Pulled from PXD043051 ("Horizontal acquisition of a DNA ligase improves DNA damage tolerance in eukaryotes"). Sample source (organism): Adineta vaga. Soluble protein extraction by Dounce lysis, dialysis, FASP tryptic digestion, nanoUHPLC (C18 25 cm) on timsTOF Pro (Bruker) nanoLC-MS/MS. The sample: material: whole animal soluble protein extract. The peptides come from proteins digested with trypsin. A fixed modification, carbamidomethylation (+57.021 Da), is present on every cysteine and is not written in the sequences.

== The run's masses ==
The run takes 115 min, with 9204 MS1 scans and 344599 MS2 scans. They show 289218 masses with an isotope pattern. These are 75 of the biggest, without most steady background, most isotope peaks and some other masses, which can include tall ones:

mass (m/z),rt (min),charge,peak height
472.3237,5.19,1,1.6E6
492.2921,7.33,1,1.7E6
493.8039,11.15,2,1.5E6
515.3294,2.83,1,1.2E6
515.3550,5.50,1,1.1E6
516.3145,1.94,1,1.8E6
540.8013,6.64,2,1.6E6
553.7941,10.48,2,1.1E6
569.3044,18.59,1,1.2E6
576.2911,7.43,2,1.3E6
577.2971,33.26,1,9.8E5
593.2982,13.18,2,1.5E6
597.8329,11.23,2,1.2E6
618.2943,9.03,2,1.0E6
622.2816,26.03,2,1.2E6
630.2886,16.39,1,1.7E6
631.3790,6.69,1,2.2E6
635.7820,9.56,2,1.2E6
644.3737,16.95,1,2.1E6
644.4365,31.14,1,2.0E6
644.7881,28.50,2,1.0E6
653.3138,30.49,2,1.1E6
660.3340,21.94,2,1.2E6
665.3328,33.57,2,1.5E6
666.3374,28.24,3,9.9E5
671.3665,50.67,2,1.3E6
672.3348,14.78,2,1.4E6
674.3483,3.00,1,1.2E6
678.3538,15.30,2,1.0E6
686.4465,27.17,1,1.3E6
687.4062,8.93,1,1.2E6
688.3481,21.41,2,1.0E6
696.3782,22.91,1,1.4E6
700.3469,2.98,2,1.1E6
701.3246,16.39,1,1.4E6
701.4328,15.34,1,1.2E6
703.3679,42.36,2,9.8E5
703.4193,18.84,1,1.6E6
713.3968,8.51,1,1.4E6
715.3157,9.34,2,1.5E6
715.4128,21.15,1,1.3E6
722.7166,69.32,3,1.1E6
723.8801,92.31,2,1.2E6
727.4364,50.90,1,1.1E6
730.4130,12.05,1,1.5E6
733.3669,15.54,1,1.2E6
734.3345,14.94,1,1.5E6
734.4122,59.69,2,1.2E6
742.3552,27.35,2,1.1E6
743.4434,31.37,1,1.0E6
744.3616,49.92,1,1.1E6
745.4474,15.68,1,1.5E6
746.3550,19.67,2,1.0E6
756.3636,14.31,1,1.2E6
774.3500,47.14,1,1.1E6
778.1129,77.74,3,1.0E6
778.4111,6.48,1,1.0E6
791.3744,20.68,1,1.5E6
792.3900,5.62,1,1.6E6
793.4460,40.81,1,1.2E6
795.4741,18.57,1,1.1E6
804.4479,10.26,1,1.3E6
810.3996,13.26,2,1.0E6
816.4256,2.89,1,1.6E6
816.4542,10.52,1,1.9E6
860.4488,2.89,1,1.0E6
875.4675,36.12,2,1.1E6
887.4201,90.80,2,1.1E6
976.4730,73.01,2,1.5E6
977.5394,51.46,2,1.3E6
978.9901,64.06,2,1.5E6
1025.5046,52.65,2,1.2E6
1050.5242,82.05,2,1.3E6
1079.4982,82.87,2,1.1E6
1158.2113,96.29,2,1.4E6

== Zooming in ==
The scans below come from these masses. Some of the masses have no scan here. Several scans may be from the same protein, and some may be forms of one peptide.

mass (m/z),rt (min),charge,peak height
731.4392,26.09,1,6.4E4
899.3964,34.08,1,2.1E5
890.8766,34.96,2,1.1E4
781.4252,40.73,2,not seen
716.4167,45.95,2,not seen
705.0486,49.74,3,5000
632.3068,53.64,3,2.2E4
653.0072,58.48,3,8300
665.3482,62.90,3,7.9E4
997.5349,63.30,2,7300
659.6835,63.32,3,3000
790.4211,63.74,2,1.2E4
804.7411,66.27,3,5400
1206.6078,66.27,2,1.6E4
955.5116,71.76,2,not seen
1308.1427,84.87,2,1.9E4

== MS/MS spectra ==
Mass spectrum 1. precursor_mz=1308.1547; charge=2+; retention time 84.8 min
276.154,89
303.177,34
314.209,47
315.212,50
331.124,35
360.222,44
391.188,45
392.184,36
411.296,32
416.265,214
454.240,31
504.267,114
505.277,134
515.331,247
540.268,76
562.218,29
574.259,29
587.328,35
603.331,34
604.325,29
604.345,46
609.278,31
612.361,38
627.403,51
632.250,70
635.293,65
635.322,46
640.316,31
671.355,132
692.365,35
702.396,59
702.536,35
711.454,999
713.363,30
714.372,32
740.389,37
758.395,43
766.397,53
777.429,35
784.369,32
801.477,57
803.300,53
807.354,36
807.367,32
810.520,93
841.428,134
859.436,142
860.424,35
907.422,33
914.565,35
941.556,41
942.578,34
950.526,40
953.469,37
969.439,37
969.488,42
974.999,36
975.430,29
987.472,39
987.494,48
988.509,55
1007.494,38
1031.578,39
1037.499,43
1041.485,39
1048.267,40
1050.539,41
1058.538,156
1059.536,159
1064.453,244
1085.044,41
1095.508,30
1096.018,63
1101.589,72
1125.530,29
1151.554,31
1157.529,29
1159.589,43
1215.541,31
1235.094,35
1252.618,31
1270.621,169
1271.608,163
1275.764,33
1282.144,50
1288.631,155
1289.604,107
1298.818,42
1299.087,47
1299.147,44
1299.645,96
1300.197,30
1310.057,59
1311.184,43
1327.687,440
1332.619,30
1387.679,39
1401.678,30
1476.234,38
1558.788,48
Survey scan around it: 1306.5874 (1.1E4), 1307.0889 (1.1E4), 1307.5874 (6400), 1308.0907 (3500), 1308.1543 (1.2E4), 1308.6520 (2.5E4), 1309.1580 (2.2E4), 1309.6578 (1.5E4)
Matched peaks:
ion	m/z
y3	303.177
y4	416.265
y5	515.331
y7	711.454
y8	810.520
y9	941.556
y10	1101.589
y12	1327.687
y19++	1037.499
y21++	1151.554
b3	314.209
b6	671.355
b7	758.395
b8	859.436
b9	987.494
b10	1058.538
b11	1159.589
b12	1288.631
b7-H2O	740.389
b8-H2O	841.428
b9-H2O	969.488
b12-H2O	1270.621
b12-NH3	1271.608
precursor-H2O++	1299.147
precursor-NH3++	1299.645
b10 M+1	1059.536
Best candidate: SILIDESTQATEPECMVPVVLGAR (firm, 99%)
From: Upf1 domain-containing protein (XAT740_LOCUS13735, A0A814HKY3, Adineta ricciae)

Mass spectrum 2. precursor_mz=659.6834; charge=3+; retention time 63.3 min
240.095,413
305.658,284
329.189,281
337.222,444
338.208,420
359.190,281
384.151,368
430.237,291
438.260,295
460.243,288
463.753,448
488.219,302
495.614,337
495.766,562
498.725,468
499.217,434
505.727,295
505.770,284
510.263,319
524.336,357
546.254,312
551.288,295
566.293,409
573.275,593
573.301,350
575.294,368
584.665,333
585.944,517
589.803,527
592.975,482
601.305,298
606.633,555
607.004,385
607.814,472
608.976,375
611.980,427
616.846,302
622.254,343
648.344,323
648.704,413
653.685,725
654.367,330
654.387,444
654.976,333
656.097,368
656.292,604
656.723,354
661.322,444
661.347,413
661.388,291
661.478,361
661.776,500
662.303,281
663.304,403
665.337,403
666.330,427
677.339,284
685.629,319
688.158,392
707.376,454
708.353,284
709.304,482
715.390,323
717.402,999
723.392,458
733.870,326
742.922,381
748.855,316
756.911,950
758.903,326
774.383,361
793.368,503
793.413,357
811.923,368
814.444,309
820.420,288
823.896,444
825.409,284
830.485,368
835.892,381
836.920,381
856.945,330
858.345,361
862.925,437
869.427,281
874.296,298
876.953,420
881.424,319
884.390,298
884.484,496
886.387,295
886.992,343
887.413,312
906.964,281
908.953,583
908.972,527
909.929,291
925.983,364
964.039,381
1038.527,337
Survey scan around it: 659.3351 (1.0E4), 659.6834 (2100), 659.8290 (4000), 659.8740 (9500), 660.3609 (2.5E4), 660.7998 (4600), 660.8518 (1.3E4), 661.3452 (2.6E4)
Matched peaks:
ion	m/z
y7	717.402
y8	830.485
y15++	820.420
y16++	876.953
b3	338.208
b8++	430.237
b9++	510.263
b17-H2O++	906.964
precursor-H2O+++	653.685
Best candidate: (pyro)-QLILVGDHCQLGPVVMSK (good, 90%)
From: Upf1 domain-containing protein (XAT740_LOCUS13735, A0A814HKY3, Adineta ricciae)

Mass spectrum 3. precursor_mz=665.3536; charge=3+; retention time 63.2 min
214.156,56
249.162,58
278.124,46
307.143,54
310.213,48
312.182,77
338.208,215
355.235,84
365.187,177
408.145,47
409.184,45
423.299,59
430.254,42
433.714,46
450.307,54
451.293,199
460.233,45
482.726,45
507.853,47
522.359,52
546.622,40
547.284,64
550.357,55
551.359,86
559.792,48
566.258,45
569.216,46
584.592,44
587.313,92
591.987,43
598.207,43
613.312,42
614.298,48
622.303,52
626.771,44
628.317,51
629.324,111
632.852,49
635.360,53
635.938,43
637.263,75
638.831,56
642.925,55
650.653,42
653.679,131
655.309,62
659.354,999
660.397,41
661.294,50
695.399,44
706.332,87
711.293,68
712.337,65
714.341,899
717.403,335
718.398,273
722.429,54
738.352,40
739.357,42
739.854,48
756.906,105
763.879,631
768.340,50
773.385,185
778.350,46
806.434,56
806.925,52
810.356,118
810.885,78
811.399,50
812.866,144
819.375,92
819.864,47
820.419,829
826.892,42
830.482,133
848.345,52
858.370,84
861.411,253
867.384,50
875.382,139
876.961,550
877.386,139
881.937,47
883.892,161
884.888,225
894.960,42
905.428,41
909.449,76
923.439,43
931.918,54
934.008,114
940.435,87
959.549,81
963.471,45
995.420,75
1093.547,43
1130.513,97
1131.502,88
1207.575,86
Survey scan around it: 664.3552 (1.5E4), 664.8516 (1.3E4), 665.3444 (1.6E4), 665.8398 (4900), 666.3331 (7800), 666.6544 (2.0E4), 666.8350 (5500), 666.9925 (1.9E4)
Relative to scan 2, the neutral mass is about 17.01 Da heavier. Recurring here: scan 2's y7, y8, y15++ and y16++.
Matched peaks:
ion	m/z
y3	365.187
y7	717.403
y8	830.482
y10++	559.792
y11++	628.317
y13++	714.341
y14++	763.879
y15++	820.419
y15+++	547.284
y16++	876.961
b3	355.235
b3-NH3	338.208
b4-H2O	450.307
b4-NH3	451.293
b5-NH3	550.357
b14-H2O++	756.906
b15-H2O++	806.434
b15-NH3++	806.925
a2	214.156
precursor-H2O+++	659.354
int(VGDH)	409.184
Best candidate: QLILVGDHCQLGPVVMSK (firm, 99%)
From: Upf1 domain-containing protein (XAT740_LOCUS13735, A0A814HKY3, Adineta ricciae)

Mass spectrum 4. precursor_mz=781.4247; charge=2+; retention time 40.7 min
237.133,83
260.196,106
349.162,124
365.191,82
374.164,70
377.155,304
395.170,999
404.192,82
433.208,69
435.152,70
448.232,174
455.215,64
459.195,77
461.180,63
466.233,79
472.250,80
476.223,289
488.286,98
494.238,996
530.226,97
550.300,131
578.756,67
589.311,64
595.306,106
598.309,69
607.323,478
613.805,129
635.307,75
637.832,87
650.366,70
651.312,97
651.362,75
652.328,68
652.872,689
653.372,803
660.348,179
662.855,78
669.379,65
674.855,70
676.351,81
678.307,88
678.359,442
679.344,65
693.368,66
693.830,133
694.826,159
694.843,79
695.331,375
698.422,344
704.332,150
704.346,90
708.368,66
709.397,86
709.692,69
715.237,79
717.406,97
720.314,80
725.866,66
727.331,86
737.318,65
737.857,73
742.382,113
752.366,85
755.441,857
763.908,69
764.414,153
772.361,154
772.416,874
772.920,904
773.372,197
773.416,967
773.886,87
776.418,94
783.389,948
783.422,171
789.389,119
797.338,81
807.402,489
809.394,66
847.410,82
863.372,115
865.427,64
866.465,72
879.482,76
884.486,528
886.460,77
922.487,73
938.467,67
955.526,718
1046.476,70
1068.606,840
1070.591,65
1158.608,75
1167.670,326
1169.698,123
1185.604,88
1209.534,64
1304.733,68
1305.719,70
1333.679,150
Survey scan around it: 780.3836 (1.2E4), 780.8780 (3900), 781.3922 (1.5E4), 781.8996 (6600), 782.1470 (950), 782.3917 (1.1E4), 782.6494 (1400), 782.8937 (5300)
Matched peaks:
ion	m/z
y2	260.196
y4	488.286
y6	698.422
y7	755.441
y8	884.486
y9	955.526
y10	1068.606
y11	1167.670
y12	1304.733
y12++	652.872
b3	395.170
b4	494.238
b5	607.323
b6	678.359
b7	807.402
b13++	708.368
y8-H2O	866.465
b3-H2O	377.155
b4-H2O	476.223
b5-H2O	589.311
b6-H2O	660.348
b7-H2O	789.389
b8-NH3	847.410
a6	650.366
precursor-H2O++	772.416
precursor-NH3++	772.920
y12++ M+1	653.372
precursor-NH3++ M+1	773.416
Best candidate: EQHVLAEGPLNNLK (firm, 99%)
From: Upf1 domain-containing protein (XAT740_LOCUS13735, A0A814HKY3, Adineta ricciae)

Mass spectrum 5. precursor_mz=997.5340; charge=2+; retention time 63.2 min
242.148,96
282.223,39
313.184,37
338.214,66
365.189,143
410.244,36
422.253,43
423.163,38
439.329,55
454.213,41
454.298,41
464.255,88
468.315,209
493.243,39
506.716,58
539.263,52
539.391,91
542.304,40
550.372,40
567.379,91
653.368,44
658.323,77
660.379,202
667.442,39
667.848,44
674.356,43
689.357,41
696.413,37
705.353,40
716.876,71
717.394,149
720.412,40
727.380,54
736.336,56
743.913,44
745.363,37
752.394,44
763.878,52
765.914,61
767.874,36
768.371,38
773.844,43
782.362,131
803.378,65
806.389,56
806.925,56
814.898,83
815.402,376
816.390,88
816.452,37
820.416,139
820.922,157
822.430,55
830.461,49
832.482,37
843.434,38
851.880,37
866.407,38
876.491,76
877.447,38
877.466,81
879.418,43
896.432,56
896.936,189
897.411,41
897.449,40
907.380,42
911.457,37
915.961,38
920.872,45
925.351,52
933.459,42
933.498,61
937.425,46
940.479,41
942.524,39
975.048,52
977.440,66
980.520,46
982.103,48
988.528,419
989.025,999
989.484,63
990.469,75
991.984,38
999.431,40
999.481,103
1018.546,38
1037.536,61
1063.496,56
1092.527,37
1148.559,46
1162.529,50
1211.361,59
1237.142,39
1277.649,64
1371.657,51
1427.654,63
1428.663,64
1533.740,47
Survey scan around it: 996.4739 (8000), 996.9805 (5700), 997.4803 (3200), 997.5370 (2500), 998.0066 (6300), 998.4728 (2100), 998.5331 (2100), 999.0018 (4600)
The same neutral mass as scan 3, in a different charge state and at about the same time. Recurring here: that scan's y3, y7, y14++ and y15++.
Matched peaks:
ion	m/z
y3	365.189
y4	464.255
y6	660.379
y7	717.394
y13	1427.654
y14++	763.878
y15++	820.416
y17++	933.498
b2	242.148
b4	468.315
b5	567.379
b8	876.491
b11	1277.649
b12++	667.848
b14++	765.914
b3-NH3	338.214
b15-NH3++	806.925
b17-NH3++	915.961
a5	539.391
precursor-H2O++	988.528
precursor-NH3++	989.025
int(LILV)	439.329
y15++ M+1	820.922
y13 M+1	1428.663
Best candidate: QLILVGDHCQLGPVVMSK (firm, 99%)
From: Upf1 domain-containing protein (XAT740_LOCUS13735, A0A814HKY3, Adineta ricciae)

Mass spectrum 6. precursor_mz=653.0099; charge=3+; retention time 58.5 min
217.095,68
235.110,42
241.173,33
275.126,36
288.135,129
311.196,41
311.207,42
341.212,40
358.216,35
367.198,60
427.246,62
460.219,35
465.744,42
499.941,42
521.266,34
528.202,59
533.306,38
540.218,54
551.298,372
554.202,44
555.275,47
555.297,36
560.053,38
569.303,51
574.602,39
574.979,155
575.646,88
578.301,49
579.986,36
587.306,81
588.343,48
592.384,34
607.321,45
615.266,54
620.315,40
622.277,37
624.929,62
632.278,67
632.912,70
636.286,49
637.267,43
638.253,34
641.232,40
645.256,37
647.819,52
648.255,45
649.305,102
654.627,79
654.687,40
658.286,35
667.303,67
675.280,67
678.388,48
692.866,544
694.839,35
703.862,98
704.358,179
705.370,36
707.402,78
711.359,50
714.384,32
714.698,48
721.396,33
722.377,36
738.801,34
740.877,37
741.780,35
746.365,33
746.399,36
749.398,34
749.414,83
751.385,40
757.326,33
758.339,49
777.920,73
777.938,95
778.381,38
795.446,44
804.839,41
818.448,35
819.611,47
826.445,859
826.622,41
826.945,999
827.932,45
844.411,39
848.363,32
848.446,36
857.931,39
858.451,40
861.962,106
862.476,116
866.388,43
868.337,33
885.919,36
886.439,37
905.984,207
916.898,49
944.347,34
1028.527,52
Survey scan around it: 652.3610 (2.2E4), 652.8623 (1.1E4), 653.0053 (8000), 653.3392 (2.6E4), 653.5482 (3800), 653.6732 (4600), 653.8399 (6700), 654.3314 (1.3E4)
Matched peaks:
ion	m/z
y6	707.402
y12++	692.866
y13++	749.414
y14++	777.920
y15++	826.445
y15+++	551.298
y16++	861.962
y16+++	574.979
b2	235.110
b5	460.219
y9-NH3	1028.527
b2-H2O	217.095
b3-H2O	288.135
b6-H2O	555.297
y15++ M+1	826.945
Best candidate: FSAPGLPELNHSQVYAVK (good, 85%)
From: Upf1 domain-containing protein (XAT740_LOCUS13735, A0A814HKY3, Adineta ricciae)

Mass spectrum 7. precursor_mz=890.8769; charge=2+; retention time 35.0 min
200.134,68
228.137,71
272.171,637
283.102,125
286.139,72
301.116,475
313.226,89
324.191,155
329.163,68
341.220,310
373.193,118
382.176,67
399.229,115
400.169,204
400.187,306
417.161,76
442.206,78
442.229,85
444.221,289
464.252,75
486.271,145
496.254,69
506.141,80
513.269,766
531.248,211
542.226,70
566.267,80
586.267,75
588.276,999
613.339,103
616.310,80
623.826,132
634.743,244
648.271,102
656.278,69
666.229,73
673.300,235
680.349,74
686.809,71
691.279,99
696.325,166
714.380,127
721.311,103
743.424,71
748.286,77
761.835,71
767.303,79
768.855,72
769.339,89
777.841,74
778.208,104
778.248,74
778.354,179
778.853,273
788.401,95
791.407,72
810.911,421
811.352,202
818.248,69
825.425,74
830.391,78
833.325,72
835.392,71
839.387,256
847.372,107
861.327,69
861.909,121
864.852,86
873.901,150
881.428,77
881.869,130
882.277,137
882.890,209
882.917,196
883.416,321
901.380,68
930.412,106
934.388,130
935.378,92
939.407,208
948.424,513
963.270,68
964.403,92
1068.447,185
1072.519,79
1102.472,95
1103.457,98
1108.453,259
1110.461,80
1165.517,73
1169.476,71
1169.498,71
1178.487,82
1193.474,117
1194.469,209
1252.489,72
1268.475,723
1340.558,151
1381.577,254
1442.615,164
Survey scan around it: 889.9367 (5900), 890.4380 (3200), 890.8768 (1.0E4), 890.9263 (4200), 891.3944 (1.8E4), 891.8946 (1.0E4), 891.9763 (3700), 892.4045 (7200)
Matched peaks:
ion	m/z
y2	272.171
y4	444.221
y5	531.248
y6	588.276
y8	847.372
y9	948.424
y10	1108.453
y11	1268.475
y11++	634.743
y12	1381.577
y12++	691.279
b3	301.116
b4	400.187
b5	513.269
b6	673.300
b7	833.325
b8	934.388
b10	1193.474
y9-H2O	930.412
b3-H2O	283.102
b4-H2O	382.176
b6-NH3	656.278
precursor-H2O++	881.869
int(ADV)	286.139
int(VIC)	373.193
Best candidate: NADVICCTCVGSGDPR (firm, 99%)
From: Upf1 domain-containing protein (XAT740_LOCUS13735, A0A814HKY3, Adineta ricciae)
Likely also present: NLLTGNTEQDEEYQK (2+, m/z 891.42): b3 341.220, y5 696.325, b7 714.380, y6 811.352, y7 939.407, y8 1068.447, y9 1169.498, y11 1340.558

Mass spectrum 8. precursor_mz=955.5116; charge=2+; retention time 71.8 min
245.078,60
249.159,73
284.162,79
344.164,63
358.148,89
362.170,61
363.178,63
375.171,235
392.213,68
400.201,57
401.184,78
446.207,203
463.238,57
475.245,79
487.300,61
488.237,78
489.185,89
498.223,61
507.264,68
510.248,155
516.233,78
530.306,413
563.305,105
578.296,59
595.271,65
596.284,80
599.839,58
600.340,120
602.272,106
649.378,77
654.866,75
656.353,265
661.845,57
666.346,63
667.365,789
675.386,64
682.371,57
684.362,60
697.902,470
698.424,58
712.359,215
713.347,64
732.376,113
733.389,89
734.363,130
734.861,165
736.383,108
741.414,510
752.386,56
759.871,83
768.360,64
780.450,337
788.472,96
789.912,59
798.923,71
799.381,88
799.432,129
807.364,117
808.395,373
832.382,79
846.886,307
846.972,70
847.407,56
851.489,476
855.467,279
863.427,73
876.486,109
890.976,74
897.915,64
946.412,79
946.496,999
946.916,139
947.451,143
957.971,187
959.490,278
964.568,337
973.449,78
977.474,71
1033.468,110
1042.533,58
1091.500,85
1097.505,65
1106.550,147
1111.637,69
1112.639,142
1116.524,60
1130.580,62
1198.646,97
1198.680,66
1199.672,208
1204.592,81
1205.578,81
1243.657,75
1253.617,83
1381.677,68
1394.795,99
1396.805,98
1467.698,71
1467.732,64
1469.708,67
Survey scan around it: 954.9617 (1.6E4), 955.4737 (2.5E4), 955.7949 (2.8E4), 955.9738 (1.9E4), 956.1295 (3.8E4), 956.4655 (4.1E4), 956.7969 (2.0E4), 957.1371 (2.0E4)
Matched peaks:
ion	m/z
y4	530.306
y5	667.365
y6	780.450
y7	851.489
y8	964.568
y9	1111.637
y10	1198.680
y10++	599.839
y11++	649.378
y12	1394.795
y12++	697.902
y13++	741.414
y14++	798.923
y15++	855.467
y16++	890.976
b5	516.233
b7	712.359
b8	799.381
b11	1130.580
b12	1243.657
y14-H2O++	789.912
y15-NH3++	846.972
b5-H2O	498.223
b6-H2O	595.271
a5	488.237
a7	684.362
precursor-H2O++	946.496
int(SPV)	284.162
y14++ M+1	799.432
Best candidate: EALDSPVSFLALHNQIR (firm, 99%)
From: Upf1 domain-containing protein (XAT740_LOCUS13735, A0A814HKY3, Adineta ricciae)
Likely also present: DTPMEMLNNMGSLHYR (2+, m/z 954.93): y3 475.245, y6 732.376, y9 1091.500, y10 1204.592

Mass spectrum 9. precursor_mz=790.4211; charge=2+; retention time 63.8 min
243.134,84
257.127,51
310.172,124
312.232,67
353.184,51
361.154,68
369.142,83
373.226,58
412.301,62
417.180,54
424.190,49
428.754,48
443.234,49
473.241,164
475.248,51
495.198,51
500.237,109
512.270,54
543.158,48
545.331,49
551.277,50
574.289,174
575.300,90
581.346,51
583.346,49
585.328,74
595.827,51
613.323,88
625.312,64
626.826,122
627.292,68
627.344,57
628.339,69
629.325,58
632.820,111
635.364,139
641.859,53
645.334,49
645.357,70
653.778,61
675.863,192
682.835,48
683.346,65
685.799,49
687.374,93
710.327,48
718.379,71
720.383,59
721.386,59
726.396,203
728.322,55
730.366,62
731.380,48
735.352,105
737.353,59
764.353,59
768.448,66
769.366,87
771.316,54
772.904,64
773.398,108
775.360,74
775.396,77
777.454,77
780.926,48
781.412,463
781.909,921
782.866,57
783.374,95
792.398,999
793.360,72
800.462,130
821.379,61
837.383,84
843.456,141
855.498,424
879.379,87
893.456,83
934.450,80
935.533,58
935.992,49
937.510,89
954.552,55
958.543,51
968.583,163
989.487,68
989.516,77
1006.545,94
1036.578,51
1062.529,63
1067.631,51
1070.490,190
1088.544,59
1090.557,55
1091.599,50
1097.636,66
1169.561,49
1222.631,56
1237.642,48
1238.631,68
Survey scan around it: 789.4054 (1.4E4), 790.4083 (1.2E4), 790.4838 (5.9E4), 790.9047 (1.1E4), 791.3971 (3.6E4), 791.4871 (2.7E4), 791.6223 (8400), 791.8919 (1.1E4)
Matched peaks:
ion	m/z
y2	310.172
y3	473.241
y4	574.289
y5	687.374
y6	800.462
y7	937.510
y9	1237.642
y10++	675.863
y11++	726.396
b7	893.456
b8	1006.545
b5-H2O	625.312
b8-NH3	989.516
b9-NH3	1090.557
b10-H2O++	626.826
precursor-H2O++	781.412
precursor-NH3++	781.909
int(LWNH)	551.277
Best candidate: QTLWNHLLTYYK (firm, 99%)
From: Upf1 domain-containing protein (XAT740_LOCUS13735, A0A814HKY3, Adineta ricciae)

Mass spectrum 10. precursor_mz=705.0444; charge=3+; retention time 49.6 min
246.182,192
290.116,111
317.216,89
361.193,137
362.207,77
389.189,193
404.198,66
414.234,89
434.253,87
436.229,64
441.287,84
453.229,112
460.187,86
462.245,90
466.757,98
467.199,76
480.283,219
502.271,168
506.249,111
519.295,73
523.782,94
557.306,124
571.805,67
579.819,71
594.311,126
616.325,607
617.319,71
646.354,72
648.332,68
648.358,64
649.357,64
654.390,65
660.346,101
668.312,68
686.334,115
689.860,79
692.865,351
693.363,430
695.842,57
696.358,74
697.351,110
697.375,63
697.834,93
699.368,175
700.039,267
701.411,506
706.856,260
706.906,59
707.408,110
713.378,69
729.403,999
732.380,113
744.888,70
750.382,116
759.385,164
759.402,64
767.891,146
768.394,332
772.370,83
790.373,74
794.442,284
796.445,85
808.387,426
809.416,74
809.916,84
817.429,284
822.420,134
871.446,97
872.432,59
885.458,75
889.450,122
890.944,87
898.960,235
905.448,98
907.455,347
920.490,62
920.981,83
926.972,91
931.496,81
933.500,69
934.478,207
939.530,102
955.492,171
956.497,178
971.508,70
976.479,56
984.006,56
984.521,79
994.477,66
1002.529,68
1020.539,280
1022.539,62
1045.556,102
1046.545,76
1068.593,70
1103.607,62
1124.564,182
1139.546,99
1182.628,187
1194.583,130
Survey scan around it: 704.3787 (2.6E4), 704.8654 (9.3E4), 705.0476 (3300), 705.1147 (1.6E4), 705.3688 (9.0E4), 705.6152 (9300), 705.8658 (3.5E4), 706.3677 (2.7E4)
Relative to scan 6, the neutral mass is about 156.10 Da heavier. The peaks in common include that scan's y6 and y12++. Moved by the same mass: scan 6's b5 to 616.325 (b6 here).
Matched peaks:
ion	m/z
y2	246.182
y3	317.216
y4	480.283
y6	707.408
y7	794.442
y8	931.496
y9	1045.556
y10++	579.819
y12++	692.865
b4	462.245
b6	616.325
b7	729.403
b9	955.492
b10	1068.593
b11	1182.628
b12++	660.346
b14++	767.891
b15++	817.429
b16++	898.960
b17++	934.478
b18++	984.006
b14-NH3++	759.385
a4	434.253
a7	701.411
precursor-NH3+++	699.368
int(NHSQ)	467.199
y12++ M+1	693.363
b9 M+1	956.497
Best candidate: RFSAPGLPELNHSQVYAVK (firm, 99%)
From: Upf1 domain-containing protein (XAT740_LOCUS13735, A0A814HKY3, Adineta ricciae)
Likely also present: TGMVLVCGEITTK (2+, m/z 704.86): b3 290.116, b4 389.189, b5 502.271, y6 648.358, y7 808.387, y8 907.455, y9 1020.539

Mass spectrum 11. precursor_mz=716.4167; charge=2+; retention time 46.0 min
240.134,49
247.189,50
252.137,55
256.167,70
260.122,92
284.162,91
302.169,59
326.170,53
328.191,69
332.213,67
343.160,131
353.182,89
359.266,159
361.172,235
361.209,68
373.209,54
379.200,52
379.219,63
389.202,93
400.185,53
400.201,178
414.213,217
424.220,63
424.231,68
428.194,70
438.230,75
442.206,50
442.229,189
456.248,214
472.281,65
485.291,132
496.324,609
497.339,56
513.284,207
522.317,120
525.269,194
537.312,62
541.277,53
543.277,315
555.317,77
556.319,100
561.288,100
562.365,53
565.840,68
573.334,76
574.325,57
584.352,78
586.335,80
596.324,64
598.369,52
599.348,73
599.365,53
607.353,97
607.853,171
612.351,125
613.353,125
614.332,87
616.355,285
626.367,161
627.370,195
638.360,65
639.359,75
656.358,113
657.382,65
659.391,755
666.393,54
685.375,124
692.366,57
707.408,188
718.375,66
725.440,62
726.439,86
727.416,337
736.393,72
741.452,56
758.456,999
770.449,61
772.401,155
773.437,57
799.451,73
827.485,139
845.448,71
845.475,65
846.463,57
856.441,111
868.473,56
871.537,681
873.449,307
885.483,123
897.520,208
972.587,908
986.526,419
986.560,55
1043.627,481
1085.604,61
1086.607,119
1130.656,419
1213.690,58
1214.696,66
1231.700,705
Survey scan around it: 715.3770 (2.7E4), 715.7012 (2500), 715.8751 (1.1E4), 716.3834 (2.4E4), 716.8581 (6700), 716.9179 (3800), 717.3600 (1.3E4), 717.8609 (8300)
Matched peaks:
ion	m/z
y3	359.266
y4	496.324
y5	659.391
y6	758.456
y7	871.537
y8	972.587
y9	1043.627
y9++	522.317
y10	1130.656
y11	1231.700
y11++	616.355
b3	302.169
b4	389.202
b6	561.288
b8	773.437
y11-H2O	1213.690
y11-H2O++	607.353
y12-NH3++	657.382
b3-H2O	284.162
b5-H2O	442.229
b6-H2O	543.277
b7-H2O	656.358
a4	361.209
precursor-H2O++	707.408
int(TSA)	260.122
int(TSAT)	361.172
int(SATI)	373.209
int(VYH)	400.201
int(YHL)	414.213
int(IVYH)	513.284
y11-H2O M+1	1214.696
Best candidate: TVTSATIVYHLVK (firm, 99%)
From: Upf1 domain-containing protein (XAT740_LOCUS13735, A0A814HKY3, Adineta ricciae)

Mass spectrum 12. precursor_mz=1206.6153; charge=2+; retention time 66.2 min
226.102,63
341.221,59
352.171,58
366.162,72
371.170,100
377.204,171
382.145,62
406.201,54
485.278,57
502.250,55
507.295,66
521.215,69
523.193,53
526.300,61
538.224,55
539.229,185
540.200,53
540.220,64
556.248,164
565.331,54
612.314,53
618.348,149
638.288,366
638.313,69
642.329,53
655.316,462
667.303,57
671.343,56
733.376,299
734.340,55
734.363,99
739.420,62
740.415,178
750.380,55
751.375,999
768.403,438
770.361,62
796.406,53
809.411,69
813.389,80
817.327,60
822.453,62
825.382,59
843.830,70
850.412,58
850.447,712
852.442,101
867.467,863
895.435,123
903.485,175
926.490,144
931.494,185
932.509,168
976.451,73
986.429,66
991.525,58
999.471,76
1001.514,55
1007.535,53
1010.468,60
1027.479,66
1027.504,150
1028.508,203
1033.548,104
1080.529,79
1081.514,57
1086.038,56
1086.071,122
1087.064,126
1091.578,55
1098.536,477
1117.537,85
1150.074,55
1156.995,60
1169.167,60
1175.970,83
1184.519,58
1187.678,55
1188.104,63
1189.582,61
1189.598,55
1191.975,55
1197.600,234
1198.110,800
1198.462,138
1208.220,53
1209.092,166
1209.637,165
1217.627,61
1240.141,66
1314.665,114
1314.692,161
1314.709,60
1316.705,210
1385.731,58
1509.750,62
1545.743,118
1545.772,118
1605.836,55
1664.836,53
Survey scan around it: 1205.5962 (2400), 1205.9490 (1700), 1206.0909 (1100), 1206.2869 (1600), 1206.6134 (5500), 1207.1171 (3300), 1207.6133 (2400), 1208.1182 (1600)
Matched peaks:
ion	m/z
y3	377.204
y5	618.348
y6	733.376
y8	903.485
y11	1217.627
y12	1314.692
y13	1385.731
y14	1545.772
b3	371.170
b5	556.248
b6	655.316
b7	768.403
b8	867.467
b9	1027.504
b10	1098.536
b14	1509.750
b5-NH3	539.229
b6-NH3	638.288
b7-H2O	750.380
b7-NH3	751.375
b8-NH3	850.447
b9-NH3	1010.468
b10-H2O	1080.529
b10-NH3	1081.514
precursor-H2O++	1197.600
precursor-NH3++	1198.110
int(QVL)	341.221
Best candidate: QNQGQVLVCAPSNIAVDQLTEK (firm, 99%)
From: Upf1 domain-containing protein (XAT740_LOCUS13735, A0A814HKY3, Adineta ricciae)

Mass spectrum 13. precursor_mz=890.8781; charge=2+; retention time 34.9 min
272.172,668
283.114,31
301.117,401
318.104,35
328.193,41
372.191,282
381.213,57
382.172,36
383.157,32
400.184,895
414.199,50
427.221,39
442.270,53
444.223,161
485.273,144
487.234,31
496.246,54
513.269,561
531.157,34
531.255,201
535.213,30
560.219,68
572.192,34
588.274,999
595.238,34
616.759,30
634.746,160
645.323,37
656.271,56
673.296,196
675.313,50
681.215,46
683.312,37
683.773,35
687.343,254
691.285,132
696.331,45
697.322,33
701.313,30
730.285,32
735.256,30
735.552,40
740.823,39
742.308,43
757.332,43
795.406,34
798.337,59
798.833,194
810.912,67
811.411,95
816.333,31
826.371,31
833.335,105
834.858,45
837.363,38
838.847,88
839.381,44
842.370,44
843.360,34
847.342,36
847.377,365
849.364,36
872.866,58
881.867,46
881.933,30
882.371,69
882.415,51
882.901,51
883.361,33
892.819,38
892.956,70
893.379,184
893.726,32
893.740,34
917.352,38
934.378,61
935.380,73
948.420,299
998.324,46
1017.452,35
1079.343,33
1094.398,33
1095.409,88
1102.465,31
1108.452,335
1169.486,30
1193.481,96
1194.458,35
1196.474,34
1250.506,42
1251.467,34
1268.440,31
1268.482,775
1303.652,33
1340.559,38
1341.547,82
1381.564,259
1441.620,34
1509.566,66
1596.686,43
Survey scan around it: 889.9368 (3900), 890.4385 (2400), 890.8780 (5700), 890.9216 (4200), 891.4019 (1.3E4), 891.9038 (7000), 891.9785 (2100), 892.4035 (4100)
The same precursor as scan 7 and at about the same time. Recurring here: scan 7's y6, y8, y9, y10, y11, y11++, y12 and y12++.
Matched peaks:
ion	m/z
y2	272.172
y4	444.223
y5	531.255
y6	588.274
y7	687.343
y8	847.377
y9	948.420
y10	1108.452
y11	1268.482
y11++	634.746
y12	1381.564
y12++	691.285
y13++	740.823
y14++	798.337
b3	301.117
b4	400.184
b5	513.269
b6	673.296
b7	833.335
b8	934.378
b9	1094.398
b10	1193.481
b11	1250.506
b14	1509.566
y11-NH3	1251.467
b4-H2O	382.172
b4-NH3	383.157
b5-NH3	496.246
b6-NH3	656.271
b8-NH3	917.352
a4	372.191
a5	485.273
precursor-H2O++	881.867
precursor-NH3++	882.371
b8 M+1	935.380
Best candidate: NADVICCTCVGSGDPR (firm, 99%)
From: Upf1 domain-containing protein (XAT740_LOCUS13735, A0A814HKY3, Adineta ricciae)

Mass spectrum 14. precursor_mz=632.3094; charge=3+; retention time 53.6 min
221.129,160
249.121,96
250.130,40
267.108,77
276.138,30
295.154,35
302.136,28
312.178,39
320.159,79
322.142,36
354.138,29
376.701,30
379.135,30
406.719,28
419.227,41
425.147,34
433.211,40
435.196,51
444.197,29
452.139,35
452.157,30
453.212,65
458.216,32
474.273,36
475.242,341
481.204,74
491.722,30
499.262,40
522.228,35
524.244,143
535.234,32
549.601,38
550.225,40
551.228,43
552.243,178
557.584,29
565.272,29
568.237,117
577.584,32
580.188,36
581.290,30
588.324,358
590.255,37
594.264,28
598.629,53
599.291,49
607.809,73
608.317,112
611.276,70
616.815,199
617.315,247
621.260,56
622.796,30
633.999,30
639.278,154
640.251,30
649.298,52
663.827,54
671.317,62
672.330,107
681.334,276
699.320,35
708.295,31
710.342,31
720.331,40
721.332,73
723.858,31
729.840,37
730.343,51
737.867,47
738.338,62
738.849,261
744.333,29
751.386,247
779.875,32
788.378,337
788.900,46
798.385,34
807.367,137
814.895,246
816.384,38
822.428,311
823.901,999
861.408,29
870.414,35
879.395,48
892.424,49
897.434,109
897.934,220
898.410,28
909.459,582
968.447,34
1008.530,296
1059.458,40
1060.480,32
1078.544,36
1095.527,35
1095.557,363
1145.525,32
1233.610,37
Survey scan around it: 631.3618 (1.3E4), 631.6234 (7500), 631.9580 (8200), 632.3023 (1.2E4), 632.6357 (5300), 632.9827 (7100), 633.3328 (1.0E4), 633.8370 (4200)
Matched peaks:
ion	m/z
y2	312.178
y3	475.242
y4	588.324
y5	751.386
y6	822.428
y7	909.459
y8	1008.530
y9	1095.557
y10++	616.815
y11++	681.334
y12++	738.849
y13++	788.378
y14++	823.901
y14+++	549.601
y15++	897.434
y15+++	598.629
b2	249.121
b3	320.159
b4	419.227
b8++	444.197
y2-NH3	295.154
y3-NH3	458.216
y7-NH3	892.424
y9-NH3	1078.544
y10-H2O++	607.809
y11-H2O++	672.330
y12-H2O++	729.840
y12-NH3++	730.343
y13-NH3++	779.875
y14-H2O++	814.895
b8-H2O++	435.196
b9-H2O	968.447
a2	221.129
int(EH)	267.108
int(SAY)	322.142
int(EHS)	354.138
int(FAVD)	433.211
int(EHSV)	453.212
int(VDEH)	481.204
y10++ M+1	617.315
y15++ M+1	897.934
Best candidate: TFAVDEHSVSAYLYHR (firm, 99%)
From: Upf1 domain-containing protein (XAT740_LOCUS13735, A0A814HKY3, Adineta ricciae)

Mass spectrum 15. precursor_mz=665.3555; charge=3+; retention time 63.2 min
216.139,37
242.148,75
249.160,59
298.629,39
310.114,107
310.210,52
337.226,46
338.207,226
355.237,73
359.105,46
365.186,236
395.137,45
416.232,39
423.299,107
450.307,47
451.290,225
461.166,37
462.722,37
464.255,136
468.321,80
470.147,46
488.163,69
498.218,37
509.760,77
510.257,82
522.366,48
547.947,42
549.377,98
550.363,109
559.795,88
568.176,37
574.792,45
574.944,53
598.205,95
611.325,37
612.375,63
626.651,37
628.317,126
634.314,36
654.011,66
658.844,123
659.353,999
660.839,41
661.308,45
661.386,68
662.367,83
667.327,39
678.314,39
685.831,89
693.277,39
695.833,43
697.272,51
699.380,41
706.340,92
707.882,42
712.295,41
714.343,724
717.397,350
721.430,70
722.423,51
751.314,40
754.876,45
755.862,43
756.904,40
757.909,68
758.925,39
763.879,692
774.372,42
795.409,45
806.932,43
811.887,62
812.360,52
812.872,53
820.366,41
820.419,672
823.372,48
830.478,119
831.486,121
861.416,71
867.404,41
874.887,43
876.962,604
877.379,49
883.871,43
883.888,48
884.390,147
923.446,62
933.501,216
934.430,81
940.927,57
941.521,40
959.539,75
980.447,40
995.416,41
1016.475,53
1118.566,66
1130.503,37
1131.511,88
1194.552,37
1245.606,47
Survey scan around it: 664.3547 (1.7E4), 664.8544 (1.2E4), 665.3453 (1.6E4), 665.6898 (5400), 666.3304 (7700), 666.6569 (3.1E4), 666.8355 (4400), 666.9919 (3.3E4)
Same precursor as scan 3 and at about the same time. Recurring here: scan 3's y7, y8, y10++, y11++, y13++, y14++, y15++ and y16++.
Matched peaks:
ion	m/z
y3	365.186
y4	464.255
y7	717.397
y8	830.478
y10	1118.566
y10++	559.795
y11++	628.317
y12++	685.831
y13++	714.343
y14++	763.879
y15++	820.419
y16++	876.962
y17++	933.501
b2	242.148
b3	355.237
b4	468.321
y7-H2O	699.380
y9-NH3	941.521
y14-H2O++	754.876
b3-H2O	337.226
b3-NH3	338.207
b4-H2O	450.307
b4-NH3	451.290
b5-H2O	549.377
b5-NH3	550.363
b7-H2O	721.430
b9-H2O++	509.760
b9-NH3++	510.257
b12-H2O++	658.844
b14-H2O++	756.904
b15-NH3++	806.932
precursor-H2O+++	659.353
int(GDH)	310.114
int(GDHC)	470.147
y8 M+1	831.486
Best candidate: QLILVGDHCQLGPVVMSK (firm, 99%)
From: Upf1 domain-containing protein (XAT740_LOCUS13735, A0A814HKY3, Adineta ricciae)

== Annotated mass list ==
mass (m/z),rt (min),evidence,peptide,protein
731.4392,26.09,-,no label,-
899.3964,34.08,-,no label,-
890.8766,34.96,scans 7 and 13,NADVICCTCVGSGDPR,Upf1 domain-containing protein (A0A814HKY3)
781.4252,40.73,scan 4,EQHVLAEGPLNNLK,Upf1 domain-containing protein (A0A814HKY3)
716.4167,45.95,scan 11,TVTSATIVYHLVK,Upf1 domain-containing protein (A0A814HKY3)
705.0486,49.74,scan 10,RFSAPGLPELNHSQVYAVK,Upf1 domain-containing protein (A0A814HKY3)
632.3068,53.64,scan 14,TFAVDEHSVSAYLYHR,Upf1 domain-containing protein (A0A814HKY3)
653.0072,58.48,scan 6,FSAPGLPELNHSQVYAVK,Upf1 domain-containing protein (A0A814HKY3)
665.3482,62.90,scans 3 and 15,QLILVGDHCQLGPVVMSK,Upf1 domain-containing protein (A0A814HKY3)
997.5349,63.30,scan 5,QLILVGDHCQLGPVVMSK,Upf1 domain-containing protein (A0A814HKY3)
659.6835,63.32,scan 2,(pyro)-QLILVGDHCQLGPVVMSK,Upf1 domain-containing protein (A0A814HKY3)
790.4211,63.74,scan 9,QTLWNHLLTYYK,Upf1 domain-containing protein (A0A814HKY3)
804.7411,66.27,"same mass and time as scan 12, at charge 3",QNQGQVLVCAPSNIAVDQLTEK,Upf1 domain-containing protein (A0A814HKY3)
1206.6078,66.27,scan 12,QNQGQVLVCAPSNIAVDQLTEK,Upf1 domain-containing protein (A0A814HKY3)
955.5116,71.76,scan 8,EALDSPVSFLALHNQIR,Upf1 domain-containing protein (A0A814HKY3)
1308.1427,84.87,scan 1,SILIDESTQATEPECMVPVVLGAR,Upf1 domain-containing protein (A0A814HKY3)

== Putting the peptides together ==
- Scans 1, 2, 3, 4, 5, 6, 7, 8, 9, 10, 11, 12, 13, 14 and 15: 11 peptides of Upf1 domain-containing protein (XAT740_LOCUS13735, A0A814HKY3, Adineta ricciae). These scans cover residues 413-428, 446-464, 483-517, 534-550, 593-608, 617-658 and 867-892 of its 1512 residues.